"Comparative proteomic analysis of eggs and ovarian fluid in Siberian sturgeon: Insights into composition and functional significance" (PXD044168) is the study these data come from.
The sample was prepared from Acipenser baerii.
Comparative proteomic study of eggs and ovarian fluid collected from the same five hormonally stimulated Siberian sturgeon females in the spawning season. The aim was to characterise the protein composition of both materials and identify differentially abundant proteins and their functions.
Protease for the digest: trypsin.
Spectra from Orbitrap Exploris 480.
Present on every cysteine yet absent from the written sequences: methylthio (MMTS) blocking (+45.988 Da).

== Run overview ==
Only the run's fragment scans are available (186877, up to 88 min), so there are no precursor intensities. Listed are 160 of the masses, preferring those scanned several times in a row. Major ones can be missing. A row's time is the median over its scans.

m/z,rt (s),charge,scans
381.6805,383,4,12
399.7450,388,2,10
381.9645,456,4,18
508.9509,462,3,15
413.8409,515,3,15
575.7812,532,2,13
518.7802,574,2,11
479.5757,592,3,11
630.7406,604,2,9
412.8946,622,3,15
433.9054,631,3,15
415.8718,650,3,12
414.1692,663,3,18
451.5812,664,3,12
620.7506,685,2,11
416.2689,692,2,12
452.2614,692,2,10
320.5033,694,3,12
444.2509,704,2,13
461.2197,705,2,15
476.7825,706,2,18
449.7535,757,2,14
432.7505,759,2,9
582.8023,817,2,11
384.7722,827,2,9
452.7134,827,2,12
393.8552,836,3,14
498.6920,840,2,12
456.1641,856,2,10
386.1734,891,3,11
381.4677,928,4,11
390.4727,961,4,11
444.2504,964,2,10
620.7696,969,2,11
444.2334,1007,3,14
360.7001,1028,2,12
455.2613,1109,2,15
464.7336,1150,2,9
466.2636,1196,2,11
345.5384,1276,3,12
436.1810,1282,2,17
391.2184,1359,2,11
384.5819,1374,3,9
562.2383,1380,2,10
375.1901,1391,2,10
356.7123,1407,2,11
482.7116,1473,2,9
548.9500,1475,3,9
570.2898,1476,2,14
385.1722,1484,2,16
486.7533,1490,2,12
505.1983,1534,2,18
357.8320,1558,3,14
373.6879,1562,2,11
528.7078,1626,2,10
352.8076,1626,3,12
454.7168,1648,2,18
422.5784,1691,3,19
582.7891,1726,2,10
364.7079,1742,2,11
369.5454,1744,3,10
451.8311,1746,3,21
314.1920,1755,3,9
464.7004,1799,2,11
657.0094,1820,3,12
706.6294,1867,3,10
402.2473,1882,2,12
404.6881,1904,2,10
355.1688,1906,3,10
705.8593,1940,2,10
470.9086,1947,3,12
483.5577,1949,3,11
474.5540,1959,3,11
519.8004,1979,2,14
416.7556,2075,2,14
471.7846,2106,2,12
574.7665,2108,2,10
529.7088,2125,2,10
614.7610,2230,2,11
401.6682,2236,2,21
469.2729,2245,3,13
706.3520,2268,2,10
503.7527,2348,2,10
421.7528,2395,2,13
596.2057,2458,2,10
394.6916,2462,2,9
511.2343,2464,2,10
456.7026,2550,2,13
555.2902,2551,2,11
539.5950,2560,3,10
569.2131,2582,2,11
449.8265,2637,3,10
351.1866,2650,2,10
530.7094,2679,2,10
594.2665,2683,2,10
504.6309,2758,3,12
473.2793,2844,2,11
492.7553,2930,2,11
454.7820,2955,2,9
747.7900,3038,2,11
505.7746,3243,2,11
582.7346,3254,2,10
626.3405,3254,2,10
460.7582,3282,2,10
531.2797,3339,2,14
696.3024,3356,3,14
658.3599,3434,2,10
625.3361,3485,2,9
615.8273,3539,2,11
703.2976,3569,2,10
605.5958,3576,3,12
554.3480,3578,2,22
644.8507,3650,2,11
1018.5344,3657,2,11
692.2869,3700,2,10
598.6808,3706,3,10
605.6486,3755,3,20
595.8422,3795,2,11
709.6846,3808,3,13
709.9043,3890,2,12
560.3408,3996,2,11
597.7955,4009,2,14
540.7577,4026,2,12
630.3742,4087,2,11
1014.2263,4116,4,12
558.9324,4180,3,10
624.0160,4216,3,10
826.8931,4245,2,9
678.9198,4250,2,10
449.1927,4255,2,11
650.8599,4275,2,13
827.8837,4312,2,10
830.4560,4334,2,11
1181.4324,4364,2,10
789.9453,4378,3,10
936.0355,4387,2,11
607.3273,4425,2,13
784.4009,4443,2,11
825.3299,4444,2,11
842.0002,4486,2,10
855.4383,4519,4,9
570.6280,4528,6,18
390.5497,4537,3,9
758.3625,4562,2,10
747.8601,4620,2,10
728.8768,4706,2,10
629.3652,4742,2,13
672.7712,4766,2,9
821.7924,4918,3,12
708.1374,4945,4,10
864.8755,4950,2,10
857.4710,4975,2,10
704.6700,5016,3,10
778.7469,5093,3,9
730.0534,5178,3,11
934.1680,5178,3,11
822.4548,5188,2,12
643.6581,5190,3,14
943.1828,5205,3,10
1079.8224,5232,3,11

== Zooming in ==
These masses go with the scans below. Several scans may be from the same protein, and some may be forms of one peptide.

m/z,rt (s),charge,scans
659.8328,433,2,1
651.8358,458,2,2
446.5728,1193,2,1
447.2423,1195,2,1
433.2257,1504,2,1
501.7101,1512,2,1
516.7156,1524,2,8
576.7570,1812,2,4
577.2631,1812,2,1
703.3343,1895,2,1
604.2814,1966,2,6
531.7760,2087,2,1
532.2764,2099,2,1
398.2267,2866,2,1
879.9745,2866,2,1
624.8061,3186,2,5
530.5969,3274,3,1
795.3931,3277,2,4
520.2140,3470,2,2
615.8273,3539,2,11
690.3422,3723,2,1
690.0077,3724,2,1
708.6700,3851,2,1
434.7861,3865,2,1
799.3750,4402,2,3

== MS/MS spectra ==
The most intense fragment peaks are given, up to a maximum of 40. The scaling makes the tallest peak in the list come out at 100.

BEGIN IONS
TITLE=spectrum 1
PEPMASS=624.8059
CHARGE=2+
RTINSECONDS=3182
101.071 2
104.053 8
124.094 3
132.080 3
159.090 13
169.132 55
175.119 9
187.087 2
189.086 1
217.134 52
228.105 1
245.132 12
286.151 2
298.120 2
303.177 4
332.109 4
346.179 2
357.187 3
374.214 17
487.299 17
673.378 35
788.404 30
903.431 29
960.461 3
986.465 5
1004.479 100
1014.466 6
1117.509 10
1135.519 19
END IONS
Assigned peaks:
  101.07 imm. Q
  104.05 imm. M
  159.09 imm. W
  175.12 y1+
  217.13 a2+
  245.13 b2+
  286.15 y2-NH3+
  303.18 y2+
  332.11 int. TDD
  346.18 b3+
  357.19 y3-NH3+
  374.21 y3+
  487.30 y4+
  673.38 y5+
  788.40 y6+
  903.43 y7+
  986.47 y8-H2O+
  1004.48 y8+
  1117.51 y9-H2O+
  1135.52 y9+
Potential peptides:
1) LMTDDWLAQR, probability 99%
Protein: a variant or close relative of Zona pellucida sperm-binding protein 3 (EOD39_21522, A0A444USH2, Acipenser ruthenus)

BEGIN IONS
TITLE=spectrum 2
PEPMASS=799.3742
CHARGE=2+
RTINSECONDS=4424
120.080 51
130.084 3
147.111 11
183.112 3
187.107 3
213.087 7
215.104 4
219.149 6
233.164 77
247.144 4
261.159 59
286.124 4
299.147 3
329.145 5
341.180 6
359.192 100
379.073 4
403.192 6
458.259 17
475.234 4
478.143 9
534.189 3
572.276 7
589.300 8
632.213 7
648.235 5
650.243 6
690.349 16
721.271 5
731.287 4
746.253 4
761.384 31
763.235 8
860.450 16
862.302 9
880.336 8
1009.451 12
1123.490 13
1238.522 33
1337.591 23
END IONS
Assigned peaks:
  120.08 imm. F
  130.08 y1-NH3+
  147.11 y1+
  187.11 int. VD-CO
  213.09 int. PD
  215.10 int. VD
  219.15 int. FV-CO
  233.16 a2+
  247.14 int. FV
  261.16 b2+
  329.15 int. VDN
  341.18 y3-H2O+
  359.19 y3+
  379.07 int. DNC
  458.26 y4+
  478.14 int. VDNC
  572.28 b5-NH3+
  589.30 b5+
  690.35 y6+
  721.27 b6-NH3+
  761.38 y7+
  860.45 y8+
  1009.45 b9+
  1123.49 y10+
  1238.52 y11+
  1337.59 y12+
Potential peptides:
1) LFVDNCVATMVPDK, probability 99%
Protein: a variant or close relative of Zona pellucida sperm-binding protein 3 (EOD39_21522, A0A444USH2, Acipenser ruthenus)

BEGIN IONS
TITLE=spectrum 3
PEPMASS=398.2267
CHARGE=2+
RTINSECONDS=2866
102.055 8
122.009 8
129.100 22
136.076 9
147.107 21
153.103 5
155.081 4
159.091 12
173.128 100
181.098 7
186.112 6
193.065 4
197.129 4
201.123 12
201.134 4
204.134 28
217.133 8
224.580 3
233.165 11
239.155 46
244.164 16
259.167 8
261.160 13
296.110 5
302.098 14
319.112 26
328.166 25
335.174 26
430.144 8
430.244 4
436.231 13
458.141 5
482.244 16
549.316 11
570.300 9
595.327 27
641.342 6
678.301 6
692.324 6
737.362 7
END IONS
Assigned peaks:
  173.13 a2+
  201.12 b2+
  204.13 y2+
  335.17 y3+
  482.24 y4+
  595.33 y5+
Potential peptides:
1) SILFMGK, probability 70%
Protein: Thyroxine-binding globulin (EOD39_12622, A0A662YPY2, Acipenser ruthenus), if the peptide is right

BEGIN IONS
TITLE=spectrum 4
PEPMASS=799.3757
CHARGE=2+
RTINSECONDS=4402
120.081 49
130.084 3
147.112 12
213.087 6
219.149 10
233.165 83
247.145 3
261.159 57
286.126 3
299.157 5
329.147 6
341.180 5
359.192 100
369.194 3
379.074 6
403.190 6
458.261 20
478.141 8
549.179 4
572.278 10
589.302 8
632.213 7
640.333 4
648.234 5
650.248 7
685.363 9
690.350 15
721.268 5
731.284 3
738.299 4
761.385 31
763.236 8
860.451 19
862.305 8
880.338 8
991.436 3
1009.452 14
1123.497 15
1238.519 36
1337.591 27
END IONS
The same precursor as scan 2 and at about the same time. Shared peaks include scan 2's y3+, y4+, y6+, y7+, y8+, y10+, y11+ and y12+.
Assigned peaks:
  120.08 imm. F
  130.08 y1-NH3+
  147.11 y1+
  213.09 int. PD
  219.15 int. FV-CO
  233.17 a2+
  247.15 int. FV
  261.16 b2+
  329.15 int. VDN
  341.18 y3-H2O+
  359.19 y3+
  379.07 int. DNC
  458.26 y4+
  478.14 int. VDNC
  572.28 b5-NH3+
  589.30 b5+
  690.35 y6+
  721.27 b6-NH3+
  738.30 b6+
  761.39 y7+
  860.45 y8+
  991.44 b9-H2O+
  1009.45 b9+
  1123.50 y10+
  1238.52 y11+
  1337.59 y12+
Potential peptides:
1) LFVDNCVATMVPDK, probability 99%
Protein: a variant or close relative of Zona pellucida sperm-binding protein 3 (EOD39_21522, A0A444USH2, Acipenser ruthenus)

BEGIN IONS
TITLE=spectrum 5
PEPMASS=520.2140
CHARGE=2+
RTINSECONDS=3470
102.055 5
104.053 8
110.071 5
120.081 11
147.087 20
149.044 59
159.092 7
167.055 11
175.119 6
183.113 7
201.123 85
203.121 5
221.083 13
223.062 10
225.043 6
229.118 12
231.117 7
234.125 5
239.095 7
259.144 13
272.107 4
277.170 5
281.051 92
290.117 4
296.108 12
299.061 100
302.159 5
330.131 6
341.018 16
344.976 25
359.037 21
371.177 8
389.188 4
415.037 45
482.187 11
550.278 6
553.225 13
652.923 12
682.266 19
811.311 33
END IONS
Assigned peaks:
  102.06 imm. E
  159.09 imm. W
  201.12 a2+
  229.12 b2+
  296.11 y2+
  330.13 int. EEA
  482.19 y3+
  553.23 y4+
  682.27 y5+
  811.31 y6+
Potential peptides:
1) DLEEAWCK, probability 99%
Protein: Thyroxine-binding globulin (EOD39_12622, A0A662YPY2, Acipenser ruthenus)

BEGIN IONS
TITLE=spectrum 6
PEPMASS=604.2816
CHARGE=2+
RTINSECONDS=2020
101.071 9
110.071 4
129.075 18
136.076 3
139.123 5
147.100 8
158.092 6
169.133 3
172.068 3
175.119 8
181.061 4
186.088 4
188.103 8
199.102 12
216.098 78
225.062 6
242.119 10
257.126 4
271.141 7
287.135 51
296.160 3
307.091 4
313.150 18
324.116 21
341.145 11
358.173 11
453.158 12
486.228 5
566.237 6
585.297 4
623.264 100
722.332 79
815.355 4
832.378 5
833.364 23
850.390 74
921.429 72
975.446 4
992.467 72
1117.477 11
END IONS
Assigned peaks:
  101.07 imm. Q
  158.09 y1-NH3+
  175.12 y1+
  186.09 int. NA
  188.10 a2+
  216.10 b2+
  257.13 int. NAA
  271.14 int. AAQ
  287.14 b3+
  307.09 y2-NH3+
  324.12 y2+
  341.15 b4-NH3+
  358.17 b4+
  453.16 y3+
  486.23 b5+
  566.24 y4+
  585.30 b6+
  623.26 y5+
  722.33 y6+
  832.38 y7-H2O+
  833.36 y7-NH3+
  850.39 y7+
  921.43 y8+
  975.45 y9-NH3+
  992.47 y9+
Potential peptides:
1) TNAAQVGIECR, probability 99%
Protein: a variant or close relative of Zona pellucida sperm-binding protein 3 (EOD39_21522, A0A444USH2, Acipenser ruthenus)

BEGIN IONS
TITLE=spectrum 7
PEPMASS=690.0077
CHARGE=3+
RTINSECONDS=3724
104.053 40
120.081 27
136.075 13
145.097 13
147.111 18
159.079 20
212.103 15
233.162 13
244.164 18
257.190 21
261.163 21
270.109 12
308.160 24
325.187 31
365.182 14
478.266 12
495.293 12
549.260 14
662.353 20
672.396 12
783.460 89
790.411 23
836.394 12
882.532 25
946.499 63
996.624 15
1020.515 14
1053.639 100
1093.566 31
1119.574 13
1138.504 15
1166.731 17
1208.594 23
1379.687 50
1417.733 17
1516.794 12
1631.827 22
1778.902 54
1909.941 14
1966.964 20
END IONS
Assigned peaks:
  104.05 imm. M
  120.08 imm. F
  147.11 y1+
  159.08 b2+
  1417.73 y12+
  1516.79 y13+
  1631.83 y14+
  1778.90 y15+
  1909.94 y16+
  1966.96 y17+
Potential peptides:
1) TGMFDVFHDKDLSTDVLK, probability 90%
Protein: Thyroxine-binding globulin (EOD39_12622, A0A662YPY2, Acipenser ruthenus)
Apparently also in the isolation window: NPIGLVPVLETPK, charge 2, m/z 688.91; its peaks: b2+ 212.10, y2+ 244.16, b3+ 325.19, b5+ 495.29, y7+ 783.46, y8+ 882.53

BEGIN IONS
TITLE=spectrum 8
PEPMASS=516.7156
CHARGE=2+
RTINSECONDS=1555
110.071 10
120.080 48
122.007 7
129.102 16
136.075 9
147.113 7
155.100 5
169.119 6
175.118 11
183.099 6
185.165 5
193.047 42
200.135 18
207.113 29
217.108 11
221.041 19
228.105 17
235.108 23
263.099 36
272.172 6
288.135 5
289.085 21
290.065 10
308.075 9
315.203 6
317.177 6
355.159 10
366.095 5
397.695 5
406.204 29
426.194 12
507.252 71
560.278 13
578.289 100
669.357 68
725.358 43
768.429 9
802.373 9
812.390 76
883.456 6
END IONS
Assigned peaks:
  120.08 imm. F
  175.12 y1+
  193.05 a2+
  207.11 int. SF-CO
  221.04 b2+
  235.11 int. SF
  290.07 b3-H2O+
  308.08 b3+
  397.70 y8-H2O++
  406.20 y4+
  507.25 y5+
  560.28 y6-H2O+
  578.29 y6+
  725.36 y7+
  812.39 y8+
Potential peptides:
1) ACSFATGSSR, probability 99%
Protein: a variant or close relative of Zona pellucida sperm-binding protein 3 (EOD39_21522, A0A444USH2, Acipenser ruthenus)

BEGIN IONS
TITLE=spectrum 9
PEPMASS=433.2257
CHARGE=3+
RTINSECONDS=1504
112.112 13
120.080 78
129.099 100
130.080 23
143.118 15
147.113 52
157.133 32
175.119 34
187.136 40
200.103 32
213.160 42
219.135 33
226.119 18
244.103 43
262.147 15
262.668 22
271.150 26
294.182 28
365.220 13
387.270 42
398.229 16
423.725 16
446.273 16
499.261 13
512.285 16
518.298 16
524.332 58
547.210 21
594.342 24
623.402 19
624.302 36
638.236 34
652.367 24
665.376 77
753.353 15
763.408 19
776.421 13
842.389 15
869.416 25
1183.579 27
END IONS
Assigned peaks:
  120.08 imm. F
  147.11 y1+
  157.13 a2+
  294.18 y2+
  365.22 y3+
  499.26 y8++
  512.29 y4+
  624.30 y5-NH3+
  869.42 y7+
  1183.58 y10+
Potential peptides:
1) IADKNNEFAFK at M+1, probability 99%
Protein: Thyroxine-binding globulin (EOD39_12622, A0A662YPY2, Acipenser ruthenus)

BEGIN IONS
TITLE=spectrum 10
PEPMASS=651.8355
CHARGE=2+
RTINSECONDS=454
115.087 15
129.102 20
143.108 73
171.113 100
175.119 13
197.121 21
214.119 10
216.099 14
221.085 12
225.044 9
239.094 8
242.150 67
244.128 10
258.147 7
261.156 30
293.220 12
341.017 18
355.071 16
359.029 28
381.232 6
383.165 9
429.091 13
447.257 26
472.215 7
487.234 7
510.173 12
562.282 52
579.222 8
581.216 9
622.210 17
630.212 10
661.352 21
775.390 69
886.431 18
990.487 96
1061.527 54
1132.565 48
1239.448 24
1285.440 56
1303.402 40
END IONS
Assigned peaks:
  129.10 y1-H2O+
  171.11 b2+
  214.12 int. NV
  216.10 int. SQ
  242.15 b3+
  244.13 y2-NH3+
  261.16 y2+
  447.26 y4+
  487.23 y9-NH3++
  562.28 y5+
  661.35 y6+
  775.39 y7+
  886.43 y8-NH3+
  990.49 y9+
  1061.53 y10+
  1132.57 y11+
Potential peptides:
1) VAAASQNVDSVNK, probability 99%
Protein: a variant or close relative of Zona pellucida sperm-binding protein 3 (EOD39_21522, A0A444USH2, Acipenser ruthenus)

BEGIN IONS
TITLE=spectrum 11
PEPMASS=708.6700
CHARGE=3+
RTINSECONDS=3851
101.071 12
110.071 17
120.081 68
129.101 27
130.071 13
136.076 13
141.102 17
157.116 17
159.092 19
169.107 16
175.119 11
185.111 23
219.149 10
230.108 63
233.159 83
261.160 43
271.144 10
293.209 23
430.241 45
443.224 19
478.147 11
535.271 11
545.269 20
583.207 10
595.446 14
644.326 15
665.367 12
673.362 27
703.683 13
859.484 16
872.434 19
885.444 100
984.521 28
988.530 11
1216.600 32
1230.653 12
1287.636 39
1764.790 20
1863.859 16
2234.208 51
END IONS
Compared with scan 4, the neutral mass is about 526.25 Da heavier. Recurring here: that scan's b2+. Shifted by that mass: that scan's y1+ to 673.36 (y6+ here), y3+ to 885.44 (y8+ here), y4+ to 984.52 (y9+ here), y6+ to 1216.60 (y11+ here), y7+ to 1287.64 (y12+ here).
Assigned peaks:
  120.08 imm. F
  175.12 y1+
  261.16 b2+
  430.24 y4+
  443.22 y8++
  545.27 y5+
  644.33 y12++
  673.36 y6+
  885.44 y8+
  984.52 y9+
  1216.60 y11+
  1287.64 y12+
  1764.79 y16+
  1863.86 y17+
Potential peptides:
1) LFVDNCVATMVPDKN[+0.9840]ASPR, probability 99%
Protein: a variant or close relative of Zona pellucida sperm-binding protein 3 (EOD39_21522, A0A444USH2, Acipenser ruthenus)

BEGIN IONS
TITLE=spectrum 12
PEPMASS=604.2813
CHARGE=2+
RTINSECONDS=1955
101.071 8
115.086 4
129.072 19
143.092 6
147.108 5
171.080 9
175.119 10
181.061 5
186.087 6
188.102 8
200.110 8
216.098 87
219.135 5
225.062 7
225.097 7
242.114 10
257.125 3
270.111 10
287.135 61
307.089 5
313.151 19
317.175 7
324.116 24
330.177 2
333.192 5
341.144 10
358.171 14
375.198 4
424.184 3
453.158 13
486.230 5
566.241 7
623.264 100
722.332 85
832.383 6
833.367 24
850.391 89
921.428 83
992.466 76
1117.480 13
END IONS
Same precursor as scan 6. The peaks in common include scan 6's y2+, y3+, y4+, y5+, y6+, y7+, y8+ and y9+.
Assigned peaks:
  101.07 imm. Q
  175.12 y1+
  186.09 int. NA
  188.10 a2+
  216.10 b2+
  257.13 int. NAA
  270.11 b3-NH3+
  287.14 b3+
  307.09 y2-NH3+
  324.12 y2+
  330.18 a4+
  341.14 b4-NH3+
  358.17 b4+
  453.16 y3+
  486.23 b5+
  566.24 y4+
  623.26 y5+
  722.33 y6+
  832.38 y7-H2O+
  833.37 y7-NH3+
  850.39 y7+
  921.43 y8+
  992.47 y9+
Potential peptides:
1) TNAAQVGIECR, probability 99%
Protein: a variant or close relative of Zona pellucida sperm-binding protein 3 (EOD39_21522, A0A444USH2, Acipenser ruthenus)

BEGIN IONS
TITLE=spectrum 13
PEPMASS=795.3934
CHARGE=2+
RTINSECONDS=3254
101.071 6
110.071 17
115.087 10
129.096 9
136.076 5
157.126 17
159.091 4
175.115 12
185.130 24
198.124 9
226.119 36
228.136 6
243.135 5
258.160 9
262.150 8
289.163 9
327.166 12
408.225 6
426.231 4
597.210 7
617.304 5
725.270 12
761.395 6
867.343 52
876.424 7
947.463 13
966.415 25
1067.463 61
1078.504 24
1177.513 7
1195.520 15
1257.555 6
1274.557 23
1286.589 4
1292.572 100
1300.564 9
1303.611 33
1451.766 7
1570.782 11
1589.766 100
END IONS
Assigned peaks:
  101.07 imm. Q
  185.13 b2+
  198.12 int. PQ-CO
  226.12 int. PQ
  262.15 y2+
  327.17 int. PQT
  426.23 int. PQTV
  597.21 y5+
  725.27 y6+
  867.34 y8+
  966.42 y9+
  1067.46 y10+
  1177.51 y11-H2O+
  1195.52 y11+
  1274.56 y12-H2O+
  1292.57 y12+
Potential peptides:
1) ALLPQTVAAQCGESR, probability 99%
Protein: a variant or close relative of Zona pellucida sperm-binding protein 3 (EOD39_21522, A0A444USH2, Acipenser ruthenus)

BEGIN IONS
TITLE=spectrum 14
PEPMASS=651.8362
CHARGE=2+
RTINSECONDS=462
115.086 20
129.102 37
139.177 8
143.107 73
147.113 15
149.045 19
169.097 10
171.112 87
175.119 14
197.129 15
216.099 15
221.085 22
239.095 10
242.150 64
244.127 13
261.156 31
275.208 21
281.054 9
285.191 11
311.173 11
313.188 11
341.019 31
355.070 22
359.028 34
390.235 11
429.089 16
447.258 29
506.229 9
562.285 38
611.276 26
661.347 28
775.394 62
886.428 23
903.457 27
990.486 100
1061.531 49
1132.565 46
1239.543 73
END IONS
Same precursor as scan 10 and at about the same time. Shared peaks include that scan's y2+, y4+, y5+, y6+, y7+, y9+, y10+ and y11+.
Assigned peaks:
  129.10 y1-H2O+
  147.11 y1+
  171.11 b2+
  216.10 int. SQ
  242.15 b3+
  244.13 y2-NH3+
  261.16 y2+
  285.19 a4+
  313.19 b4+
  447.26 y4+
  562.29 y5+
  661.35 y6+
  775.39 y7+
  886.43 y8-NH3+
  903.46 y8+
  990.49 y9+
  1061.53 y10+
  1132.57 y11+
Potential peptides:
1) VAAASQNVDSVNK, probability 99%
Protein: a variant or close relative of Zona pellucida sperm-binding protein 3 (EOD39_21522, A0A444USH2, Acipenser ruthenus)

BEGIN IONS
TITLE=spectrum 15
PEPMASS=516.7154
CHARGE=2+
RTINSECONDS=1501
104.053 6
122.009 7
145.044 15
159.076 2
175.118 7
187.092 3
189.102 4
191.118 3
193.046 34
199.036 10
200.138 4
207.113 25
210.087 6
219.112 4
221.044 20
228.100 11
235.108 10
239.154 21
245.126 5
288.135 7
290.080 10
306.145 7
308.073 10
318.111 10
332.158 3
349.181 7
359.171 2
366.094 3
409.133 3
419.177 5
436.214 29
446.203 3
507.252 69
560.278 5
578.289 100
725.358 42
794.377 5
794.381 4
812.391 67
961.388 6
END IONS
The same precursor as scan 8. The peaks in common include scan 8's b2+, b3+, y1+, y5+, y6+, y7+ and y8+.
Assigned peaks:
  159.08 int. TG
  175.12 y1+
  191.12 int. FA-CO
  193.05 a2+
  207.11 int. SF-CO
  219.11 int. FA
  221.04 b2+
  235.11 int. SF
  245.13 y2-NH3+
  288.14 int. SFA-H2O
  306.15 int. SFA
  308.07 b3+
  332.16 y3-NH3+
  349.18 y3+
  507.25 y5+
  560.28 y6-H2O+
  578.29 y6+
  725.36 y7+
  794.38 y8-H2O+
  812.39 y8+
  961.39 y9+
Potential peptides:
1) ACSFATGSSR, probability 99%
Protein: a variant or close relative of Zona pellucida sperm-binding protein 3 (EOD39_21522, A0A444USH2, Acipenser ruthenus)

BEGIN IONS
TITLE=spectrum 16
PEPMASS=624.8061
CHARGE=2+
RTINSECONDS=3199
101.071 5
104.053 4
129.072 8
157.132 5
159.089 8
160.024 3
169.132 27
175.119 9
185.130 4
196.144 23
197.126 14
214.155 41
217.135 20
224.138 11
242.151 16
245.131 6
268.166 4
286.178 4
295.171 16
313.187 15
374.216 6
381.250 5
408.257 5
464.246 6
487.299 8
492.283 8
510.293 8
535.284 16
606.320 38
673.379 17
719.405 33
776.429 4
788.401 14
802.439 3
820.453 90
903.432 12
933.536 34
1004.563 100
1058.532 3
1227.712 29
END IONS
The same precursor as scan 1 and at about the same time. Shared peaks include scan 1's b2+, y1+, y3+, y4+, y5+, y6+ and y7+.
Assigned peaks:
  101.07 imm. Q
  104.05 imm. M
  175.12 y1+
  217.14 a2+
  245.13 b2+
  374.22 y3+
  487.30 y4+
  673.38 y5+
  788.40 y6+
  903.43 y7+
Potential peptides:
1) LMTDDWLAQR, probability 90%
Protein: a variant or close relative of Zona pellucida sperm-binding protein 3 (EOD39_21522, A0A444USH2, Acipenser ruthenus)
Apparently also in the isolation window: QIAITLAATSTR, charge 2, m/z 623.36; its peaks: b2+ 242.15, b3+ 313.19, y4+ 464.25, y5+ 535.28, y6+ 606.32, y7+ 719.41, y8+ 820.45, y9+ 933.54

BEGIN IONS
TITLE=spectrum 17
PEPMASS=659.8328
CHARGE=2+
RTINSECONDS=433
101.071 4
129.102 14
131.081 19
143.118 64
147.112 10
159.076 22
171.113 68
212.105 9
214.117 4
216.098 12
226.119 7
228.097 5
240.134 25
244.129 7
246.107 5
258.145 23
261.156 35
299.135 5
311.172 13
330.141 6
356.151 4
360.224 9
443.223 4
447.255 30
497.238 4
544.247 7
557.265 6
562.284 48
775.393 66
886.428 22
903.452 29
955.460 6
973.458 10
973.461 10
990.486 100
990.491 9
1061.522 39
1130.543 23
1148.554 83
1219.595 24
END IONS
Assigned peaks:
  101.07 imm. Q
  129.10 y1-H2O+
  131.08 int. AS-CO
  143.12 a2+
  147.11 y1+
  159.08 int. AS
  171.11 b2+
  214.12 int. NV
  216.10 int. SQ
  228.10 int. SAS-H2O
  240.13 b3-H2O+
  244.13 y2-NH3+
  246.11 int. SAS
  258.15 b3+
  261.16 y2+
  311.17 b4-H2O+
  330.14 int. SQN
  360.22 y3+
  443.22 y8-H2O++
  447.26 y4+
  562.28 y5+
  775.39 y7+
  886.43 y8-NH3+
  903.45 y8+
  973.46 y9-NH3+
  990.49 y9+
  1061.52 y10+
  1130.54 y11-H2O+
  1148.55 y11+
  1219.60 y12+
Potential peptides:
1) VASASQNVDSVNK, probability 99%
Protein: a variant or close relative of Zona pellucida sperm-binding protein 3 (EOD39_21522, A0A444USH2, Acipenser ruthenus)

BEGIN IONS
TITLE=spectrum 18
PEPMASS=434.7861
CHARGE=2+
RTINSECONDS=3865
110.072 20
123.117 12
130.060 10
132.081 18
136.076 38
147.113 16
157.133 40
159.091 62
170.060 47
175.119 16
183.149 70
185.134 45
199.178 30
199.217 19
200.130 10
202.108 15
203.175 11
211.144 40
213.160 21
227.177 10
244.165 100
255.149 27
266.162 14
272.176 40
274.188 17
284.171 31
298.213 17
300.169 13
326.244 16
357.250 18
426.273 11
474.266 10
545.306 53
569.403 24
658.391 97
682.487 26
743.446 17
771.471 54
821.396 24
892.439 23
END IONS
Assigned peaks:
  147.11 y1+
  159.09 imm. W
  244.17 y2+
  272.18 a2+
  300.17 b2+
  326.24 int. LVI
  357.25 y3+
  426.27 prec-NH3++
  569.40 y5+
  682.49 y6+
Potential peptides:
1) WLVILPK, probability 99%
Protein: Thyroxine-binding globulin (EOD39_12622, A0A662YPY2, Acipenser ruthenus)

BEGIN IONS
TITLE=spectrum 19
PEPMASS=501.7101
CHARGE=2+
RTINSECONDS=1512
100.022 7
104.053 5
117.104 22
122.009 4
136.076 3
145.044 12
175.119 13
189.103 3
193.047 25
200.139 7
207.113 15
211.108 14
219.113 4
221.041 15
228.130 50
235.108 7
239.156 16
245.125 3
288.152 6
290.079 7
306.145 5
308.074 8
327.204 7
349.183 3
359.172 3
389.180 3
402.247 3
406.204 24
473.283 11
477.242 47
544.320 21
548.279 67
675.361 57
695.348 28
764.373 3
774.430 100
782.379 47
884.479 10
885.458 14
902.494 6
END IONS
Assigned peaks:
  175.12 y1+
  193.05 a2+
  207.11 int. SF-CO
  219.11 int. FA
  221.04 b2+
  235.11 int. SF
  245.13 y2-NH3+
  306.15 int. SFA
  308.07 b3+
  349.18 y3+
  389.18 y4-NH3+
  406.20 y4+
  477.24 y5+
  548.28 y6+
  695.35 y7+
  764.37 y8-H2O+
  782.38 y8+
Potential peptides:
1) ACSFAAGSSR, probability 99%
Protein: a variant or close relative of Zona pellucida sperm-binding protein 3 (EOD39_21522, A0A444USH2, Acipenser ruthenus)
Apparently also in the isolation window: VQVMAANLR, charge 2, m/z 501.28; its peaks: b3+ 327.20, y3+ 402.25, y4+ 473.28, y5+ 544.32, y6+ 675.36, y7+ 774.43, y8+ 902.49

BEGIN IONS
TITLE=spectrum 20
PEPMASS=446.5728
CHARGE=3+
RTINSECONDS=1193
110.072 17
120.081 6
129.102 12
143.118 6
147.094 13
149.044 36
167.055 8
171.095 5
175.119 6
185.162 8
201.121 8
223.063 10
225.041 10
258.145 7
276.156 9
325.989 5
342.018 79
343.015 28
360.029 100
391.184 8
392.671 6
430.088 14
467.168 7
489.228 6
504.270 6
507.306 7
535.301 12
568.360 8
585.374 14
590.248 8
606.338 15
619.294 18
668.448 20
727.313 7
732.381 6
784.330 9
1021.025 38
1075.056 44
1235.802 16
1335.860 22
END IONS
Assigned peaks:
  110.07 imm. H
  129.10 y1-H2O+
  258.15 y2-H2O+
  276.16 y2+
  391.18 y3+
  504.27 y4+
  507.31 a5+
  535.30 b5+
  606.34 b6+
  619.29 y5+
  732.38 y6+
Potential peptides:
1) IVHNAAIDIDEK, probability 99%
Protein: Thyroxine-binding globulin (EOD39_12622, A0A662YPY2, Acipenser ruthenus)

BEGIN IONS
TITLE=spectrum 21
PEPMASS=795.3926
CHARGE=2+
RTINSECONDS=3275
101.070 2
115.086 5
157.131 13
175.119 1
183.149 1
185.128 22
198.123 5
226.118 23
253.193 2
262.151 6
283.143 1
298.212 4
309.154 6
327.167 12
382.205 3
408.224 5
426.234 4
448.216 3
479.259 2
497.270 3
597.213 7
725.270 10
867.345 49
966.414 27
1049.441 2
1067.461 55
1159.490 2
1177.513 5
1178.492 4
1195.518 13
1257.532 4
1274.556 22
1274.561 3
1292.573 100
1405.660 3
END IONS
The same precursor as scan 13 and at about the same time. The peaks in common include that scan's y2+, y5+, y6+, y8+, y9+, y10+, y11+ and y12+.
Assigned peaks:
  101.07 imm. Q
  157.13 a2+
  175.12 y1+
  185.13 b2+
  198.12 int. PQ-CO
  226.12 int. PQ
  262.15 y2+
  298.21 b3+
  309.15 int. PQT-H2O
  327.17 int. PQT
  426.23 int. PQTV
  448.22 y4+
  497.27 int. PQTVA
  597.21 y5+
  725.27 y6+
  867.35 y8+
  966.41 y9+
  1049.44 y10-H2O+
  1067.46 y10+
  1177.51 y11-H2O+
  1178.49 y11-NH3+
  1195.52 y11+
  1274.56 y12-H2O+
  1292.57 y12+
  1405.66 y13+
Potential peptides:
1) ALLPQTVAAQCGESR, probability 99%
Protein: a variant or close relative of Zona pellucida sperm-binding protein 3 (EOD39_21522, A0A444USH2, Acipenser ruthenus)

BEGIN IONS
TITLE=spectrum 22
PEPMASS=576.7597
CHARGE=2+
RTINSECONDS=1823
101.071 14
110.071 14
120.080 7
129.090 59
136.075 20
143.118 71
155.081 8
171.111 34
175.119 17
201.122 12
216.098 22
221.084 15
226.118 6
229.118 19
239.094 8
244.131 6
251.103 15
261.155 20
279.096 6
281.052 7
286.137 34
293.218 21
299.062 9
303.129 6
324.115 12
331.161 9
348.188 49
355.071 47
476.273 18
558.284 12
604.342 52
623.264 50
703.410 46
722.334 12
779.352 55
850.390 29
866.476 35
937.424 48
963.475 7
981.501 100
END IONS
Assigned peaks:
  175.12 y1+
  216.10 b2+
  303.13 b3+
  324.12 y2+
  623.26 y5+
  722.33 y6+
  779.35 y7+
  850.39 y8+
  937.42 y9+
Potential peptides:
1) TNSAGVGIECR, probability 99%
Protein: a variant or close relative of Zona pellucida sperm-binding protein 3 (EOD39_21522, A0A444USH2, Acipenser ruthenus)
Apparently also in the isolation window: AVDYVQTSLR, charge 2, m/z 576.31; its peaks: b2+ 171.11, b3+ 286.14, y5+ 604.34, y6+ 703.41, y7+ 866.48, y8+ 981.50

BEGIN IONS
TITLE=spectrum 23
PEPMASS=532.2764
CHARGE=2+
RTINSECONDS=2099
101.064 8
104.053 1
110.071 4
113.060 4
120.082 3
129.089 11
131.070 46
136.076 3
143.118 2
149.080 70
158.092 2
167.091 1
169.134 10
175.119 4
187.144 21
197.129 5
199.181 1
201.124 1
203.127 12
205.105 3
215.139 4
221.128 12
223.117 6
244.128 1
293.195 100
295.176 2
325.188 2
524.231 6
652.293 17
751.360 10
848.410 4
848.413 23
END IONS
Assigned peaks:
  104.05 imm. M
  158.09 y1-NH3+
  175.12 y1+
  187.14 a2+
  197.13 b2-H2O+
  215.14 b2+
  325.19 int. PVQ
  524.23 y4+
  652.29 y5+
  751.36 y6+
  848.41 y7+
Potential peptides:
1) TIPVQMMSR at M+1, probability 99%
Protein: Thyroxine-binding globulin (EOD39_12622, A0A662YPY2, Acipenser ruthenus)

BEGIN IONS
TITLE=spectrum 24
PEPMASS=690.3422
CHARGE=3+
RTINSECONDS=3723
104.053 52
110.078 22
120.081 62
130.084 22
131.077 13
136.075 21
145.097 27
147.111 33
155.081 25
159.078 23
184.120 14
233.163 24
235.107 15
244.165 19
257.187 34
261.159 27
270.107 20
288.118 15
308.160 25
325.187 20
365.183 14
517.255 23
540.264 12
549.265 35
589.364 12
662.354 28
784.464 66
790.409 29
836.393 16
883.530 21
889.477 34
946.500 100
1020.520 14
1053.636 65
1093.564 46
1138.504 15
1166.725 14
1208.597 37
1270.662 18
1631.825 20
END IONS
Assigned peaks:
  104.05 imm. M
  120.08 imm. F
  130.08 y1-NH3+
  147.11 y1+
  159.08 b2+
  1270.66 y11+
  1631.83 y14+
Potential peptides:
1) TGMFDVFHDKDLSTDVLK at M+1, probability 45%
Protein: Thyroxine-binding globulin (EOD39_12622, A0A662YPY2, Acipenser ruthenus), if the peptide is right

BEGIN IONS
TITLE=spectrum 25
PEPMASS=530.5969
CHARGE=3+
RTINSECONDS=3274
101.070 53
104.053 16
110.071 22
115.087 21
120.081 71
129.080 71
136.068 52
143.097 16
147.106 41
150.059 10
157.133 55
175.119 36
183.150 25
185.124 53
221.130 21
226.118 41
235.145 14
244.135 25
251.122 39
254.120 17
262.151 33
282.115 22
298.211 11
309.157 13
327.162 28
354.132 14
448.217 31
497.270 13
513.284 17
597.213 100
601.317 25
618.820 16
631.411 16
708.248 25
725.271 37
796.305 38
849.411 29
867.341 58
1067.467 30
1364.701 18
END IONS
Same neutral mass as scan 21, in a different charge state and at about the same time. Recurring here: that scan's b3+, y1+, y2+, y4+, y5+, y6+, y8+ and y10+.
Assigned peaks:
  101.07 imm. Q
  157.13 a2+
  175.12 y1+
  262.15 y2+
  298.21 b3+
  354.13 y6-H2O++
  448.22 y4+
  497.27 int. PQTVA
  597.21 y5+
  708.25 y6-NH3+
  725.27 y6+
  796.31 y7+
  867.34 y8+
  1067.47 y10+
Potential peptides:
1) ALLPQTVAAQCGESR, probability 99%
Protein: a variant or close relative of Zona pellucida sperm-binding protein 3 (EOD39_21522, A0A444USH2, Acipenser ruthenus)

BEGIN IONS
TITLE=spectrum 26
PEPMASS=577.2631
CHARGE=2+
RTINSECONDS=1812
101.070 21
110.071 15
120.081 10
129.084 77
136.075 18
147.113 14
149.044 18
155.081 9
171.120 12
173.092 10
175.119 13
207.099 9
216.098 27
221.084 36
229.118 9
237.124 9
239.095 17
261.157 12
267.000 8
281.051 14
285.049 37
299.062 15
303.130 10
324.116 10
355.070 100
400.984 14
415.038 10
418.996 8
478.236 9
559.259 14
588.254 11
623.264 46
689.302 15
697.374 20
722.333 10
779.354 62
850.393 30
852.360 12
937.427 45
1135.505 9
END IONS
Assigned peaks:
  175.12 y1+
  216.10 b2+
  303.13 b3+
  324.12 y2+
  623.26 y5+
  722.33 y6+
  779.35 y7+
  850.39 y8+
  937.43 y9+
Potential peptides:
1) TNSAGVGIECR at M+1, probability 99%
Protein: a variant or close relative of Zona pellucida sperm-binding protein 3 (EOD39_21522, A0A444USH2, Acipenser ruthenus)

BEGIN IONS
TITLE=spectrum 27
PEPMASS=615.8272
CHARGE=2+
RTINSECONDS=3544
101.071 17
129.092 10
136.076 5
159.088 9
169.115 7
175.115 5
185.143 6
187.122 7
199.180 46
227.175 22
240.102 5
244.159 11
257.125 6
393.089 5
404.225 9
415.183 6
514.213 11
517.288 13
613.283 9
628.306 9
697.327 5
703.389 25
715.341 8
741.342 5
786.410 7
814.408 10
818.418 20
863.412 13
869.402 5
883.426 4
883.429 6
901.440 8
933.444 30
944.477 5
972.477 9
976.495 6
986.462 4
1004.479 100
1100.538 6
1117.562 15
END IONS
Assigned peaks:
  101.07 imm. Q
  199.18 a2+
  227.18 b2+
  404.23 y3+
  415.18 int. LADD
  703.39 y5+
  818.42 y6+
  933.44 y7+
  986.46 y8-H2O+
  1004.48 y8+
  1100.54 y9-NH3+
  1117.56 y9+
Potential peptides:
1) LLADDWLTQR, probability 99%
Protein: a variant or close relative of Zona pellucida sperm-binding protein 3 (EOD39_21522, A0A444USH2, Acipenser ruthenus)

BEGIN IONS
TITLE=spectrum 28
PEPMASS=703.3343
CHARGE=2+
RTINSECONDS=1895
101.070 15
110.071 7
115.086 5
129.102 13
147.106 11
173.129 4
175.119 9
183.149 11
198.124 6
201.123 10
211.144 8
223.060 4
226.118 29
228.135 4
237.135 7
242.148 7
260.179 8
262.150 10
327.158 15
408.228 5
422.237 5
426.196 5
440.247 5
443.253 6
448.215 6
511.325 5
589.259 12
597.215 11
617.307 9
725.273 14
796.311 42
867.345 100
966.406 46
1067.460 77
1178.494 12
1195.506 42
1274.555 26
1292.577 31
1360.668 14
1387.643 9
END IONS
Against scan 25, the neutral mass is about 184.11 Da lighter. Shared peaks include that scan's y1+, y2+, y4+, y5+, y6+, y7+, y8+ and y10+.
Assigned peaks:
  101.07 imm. Q
  173.13 int. TV-CO
  175.12 y1+
  183.15 a2+
  198.12 int. PQ-CO
  201.12 int. TV
  211.14 b2+
  226.12 int. PQ
  242.15 int. VAA
  262.15 y2+
  422.24 b4-H2O+
  440.25 b4+
  448.22 y4+
  589.26 y11-H2O++
  597.22 y5+
  725.27 y6+
  796.31 y7+
  867.35 y8+
  966.41 y9+
  1067.46 y10+
  1178.49 y11-NH3+
  1195.51 y11+
  1274.56 y12-H2O+
  1292.58 y12+
Potential peptides:
1) LPQTVAAQCGESR, probability 99%
Protein: a variant or close relative of Zona pellucida sperm-binding protein 3 (EOD39_21522, A0A444USH2, Acipenser ruthenus)

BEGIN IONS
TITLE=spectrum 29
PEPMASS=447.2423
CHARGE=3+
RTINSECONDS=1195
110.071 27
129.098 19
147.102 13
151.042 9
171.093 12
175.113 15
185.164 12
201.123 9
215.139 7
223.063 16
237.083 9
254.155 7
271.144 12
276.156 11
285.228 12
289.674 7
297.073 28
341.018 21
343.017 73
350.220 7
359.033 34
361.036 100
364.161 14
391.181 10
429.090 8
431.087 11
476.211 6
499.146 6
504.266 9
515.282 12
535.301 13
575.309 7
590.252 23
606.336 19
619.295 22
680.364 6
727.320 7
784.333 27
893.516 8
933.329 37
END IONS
Assigned peaks:
  110.07 imm. H
  185.16 a2+
  276.16 y2+
  350.22 b3+
  391.18 y3+
  504.27 y4+
  535.30 b5+
  606.34 b6+
  619.30 y5+
Potential peptides:
1) IVHNAAIDIDEK at M+2, probability 99%
Protein: Thyroxine-binding globulin (EOD39_12622, A0A662YPY2, Acipenser ruthenus)

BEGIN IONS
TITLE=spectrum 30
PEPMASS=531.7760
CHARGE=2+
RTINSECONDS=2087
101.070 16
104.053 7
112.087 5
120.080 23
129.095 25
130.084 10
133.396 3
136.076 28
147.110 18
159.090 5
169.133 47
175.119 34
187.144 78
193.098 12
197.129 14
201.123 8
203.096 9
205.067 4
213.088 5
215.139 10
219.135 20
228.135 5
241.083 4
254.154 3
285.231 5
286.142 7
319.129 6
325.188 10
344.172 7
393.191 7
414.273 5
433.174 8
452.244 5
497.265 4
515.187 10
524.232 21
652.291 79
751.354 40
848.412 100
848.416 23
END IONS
Assigned peaks:
  101.07 imm. Q
  104.05 imm. M
  112.09 imm. R-NH3
  175.12 y1+
  187.14 a2+
  197.13 b2-H2O+
  215.14 b2+
  228.14 int. VQ
  325.19 int. PVQ
  393.19 y3+
  524.23 y4+
  652.29 y5+
  751.35 y6+
  848.41 y7+
Potential peptides:
1) TIPVQMMSR, probability 99%
Protein: Thyroxine-binding globulin (EOD39_12622, A0A662YPY2, Acipenser ruthenus)

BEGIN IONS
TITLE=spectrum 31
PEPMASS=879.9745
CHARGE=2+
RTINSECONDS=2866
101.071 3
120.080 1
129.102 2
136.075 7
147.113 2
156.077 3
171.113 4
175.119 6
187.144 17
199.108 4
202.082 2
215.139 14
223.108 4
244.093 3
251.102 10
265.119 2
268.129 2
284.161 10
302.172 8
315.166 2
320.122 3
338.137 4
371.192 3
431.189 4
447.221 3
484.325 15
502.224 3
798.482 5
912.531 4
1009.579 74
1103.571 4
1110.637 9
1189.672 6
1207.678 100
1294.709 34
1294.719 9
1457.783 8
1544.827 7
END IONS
Assigned peaks:
  136.08 imm. Y
  171.11 int. PT-CO
  175.12 y1+
  187.14 a2+
  199.11 int. PT
  202.08 int. NS
  215.14 b2+
  223.11 int. SY-CO
  251.10 int. SY
  284.16 b3-H2O+
  302.17 b3+
  315.17 int. SNL
  320.12 int. SYS-H2O
  338.14 int. SYS
  447.22 b4-H2O+
  484.33 y4+
  798.48 y7+
  912.53 y8+
  1009.58 y9+
  1110.64 y10+
  1189.67 y11-H2O+
  1207.68 y11+
  1294.71 y12+
  1457.78 y13+
  1544.83 y14+
Potential peptides:
1) TLSYSPTPNSNLPIVR, probability 99%
Protein: a variant or close relative of Zona pellucida sperm-binding protein 3 (EOD39_21522, A0A444USH2, Acipenser ruthenus)

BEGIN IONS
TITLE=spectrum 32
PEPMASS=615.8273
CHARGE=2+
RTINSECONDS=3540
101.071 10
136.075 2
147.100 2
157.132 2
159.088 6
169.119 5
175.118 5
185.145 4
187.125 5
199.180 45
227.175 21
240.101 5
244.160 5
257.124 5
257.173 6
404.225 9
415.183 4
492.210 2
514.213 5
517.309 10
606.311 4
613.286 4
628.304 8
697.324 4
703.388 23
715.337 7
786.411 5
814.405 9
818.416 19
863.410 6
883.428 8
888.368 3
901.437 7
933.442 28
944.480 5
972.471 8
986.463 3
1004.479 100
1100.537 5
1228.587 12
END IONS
The same precursor as scan 27 and at about the same time. Recurring here: that scan's b2+, y3+, y5+, y6+, y7+ and y8+.
Assigned peaks:
  101.07 imm. Q
  175.12 y1+
  199.18 a2+
  227.18 b2+
  404.23 y3+
  415.18 int. LADD
  517.31 y4+
  703.39 y5+
  818.42 y6+
  933.44 y7+
  986.46 y8-H2O+
  1004.48 y8+
  1100.54 y9-NH3+
Potential peptides:
1) LLADDWLTQR, probability 99%
Protein: a variant or close relative of Zona pellucida sperm-binding protein 3 (EOD39_21522, A0A444USH2, Acipenser ruthenus)

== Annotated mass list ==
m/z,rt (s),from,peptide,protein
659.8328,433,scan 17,VASASQNVDSVNK,a variant or close relative of Zona pellucida sperm-binding protein 3 (A0A444USH2)
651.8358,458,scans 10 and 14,VAAASQNVDSVNK,a variant or close relative of Zona pellucida sperm-binding protein 3 (A0A444USH2)
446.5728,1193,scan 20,IVHNAAIDIDEK,Thyroxine-binding globulin (A0A662YPY2)
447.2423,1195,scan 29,IVHNAAIDIDEK at M+2,Thyroxine-binding globulin (A0A662YPY2)
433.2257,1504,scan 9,IADKNNEFAFK at M+1,Thyroxine-binding globulin (A0A662YPY2)
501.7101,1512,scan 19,ACSFAAGSSR,a variant or close relative of Zona pellucida sperm-binding protein 3 (A0A444USH2)
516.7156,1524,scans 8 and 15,ACSFATGSSR,a variant or close relative of Zona pellucida sperm-binding protein 3 (A0A444USH2)
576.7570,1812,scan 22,TNSAGVGIECR,a variant or close relative of Zona pellucida sperm-binding protein 3 (A0A444USH2)
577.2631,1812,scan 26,TNSAGVGIECR at M+1,a variant or close relative of Zona pellucida sperm-binding protein 3 (A0A444USH2)
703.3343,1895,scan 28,LPQTVAAQCGESR,a variant or close relative of Zona pellucida sperm-binding protein 3 (A0A444USH2)
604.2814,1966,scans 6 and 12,TNAAQVGIECR,a variant or close relative of Zona pellucida sperm-binding protein 3 (A0A444USH2)
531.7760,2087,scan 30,TIPVQMMSR,Thyroxine-binding globulin (A0A662YPY2)
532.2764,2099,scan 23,TIPVQMMSR at M+1,Thyroxine-binding globulin (A0A662YPY2)
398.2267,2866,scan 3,SILFMGK (uncertain),"Thyroxine-binding globulin (A0A662YPY2), if the peptide is right"
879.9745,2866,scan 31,TLSYSPTPNSNLPIVR,a variant or close relative of Zona pellucida sperm-binding protein 3 (A0A444USH2)
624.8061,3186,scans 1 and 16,LMTDDWLAQR,a variant or close relative of Zona pellucida sperm-binding protein 3 (A0A444USH2)
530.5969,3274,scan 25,ALLPQTVAAQCGESR,a variant or close relative of Zona pellucida sperm-binding protein 3 (A0A444USH2)
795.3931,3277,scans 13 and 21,ALLPQTVAAQCGESR,a variant or close relative of Zona pellucida sperm-binding protein 3 (A0A444USH2)
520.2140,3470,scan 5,DLEEAWCK,Thyroxine-binding globulin (A0A662YPY2)
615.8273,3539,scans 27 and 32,LLADDWLTQR,a variant or close relative of Zona pellucida sperm-binding protein 3 (A0A444USH2)
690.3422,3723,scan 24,TGMFDVFHDKDLSTDVLK at M+1 (only a guess),"Thyroxine-binding globulin (A0A662YPY2), if the peptide is right"
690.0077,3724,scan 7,TGMFDVFHDKDLSTDVLK,Thyroxine-binding globulin (A0A662YPY2)
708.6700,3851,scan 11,LFVDNCVATMVPDKN[+0.9840]ASPR,a variant or close relative of Zona pellucida sperm-binding protein 3 (A0A444USH2)
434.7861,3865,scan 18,WLVILPK,Thyroxine-binding globulin (A0A662YPY2)
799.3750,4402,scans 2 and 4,LFVDNCVATMVPDK,a variant or close relative of Zona pellucida sperm-binding protein 3 (A0A444USH2)

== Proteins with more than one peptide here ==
- Scans 1, 2, 4, 6, 8, 10, 11, 12, 13, 14, 15, 16, 17, 19, 21, 22, 25, 26, 27, 28, 31 and 32: 13 peptides of Zona pellucida sperm-binding protein 3 (EOD39_21522, A0A444USH2, Acipenser ruthenus) or of its close relatives.
- Scans 5, 7, 9, 18, 20, 23, 29 and 30: 6 peptides of Thyroxine-binding globulin (EOD39_12622, A0A662YPY2, Acipenser ruthenus). These scans cover residues 69-79, 259-285, 305-312, 327-333 and 375-386 of its 437 residues. Scans 3 and 24 may belong here too.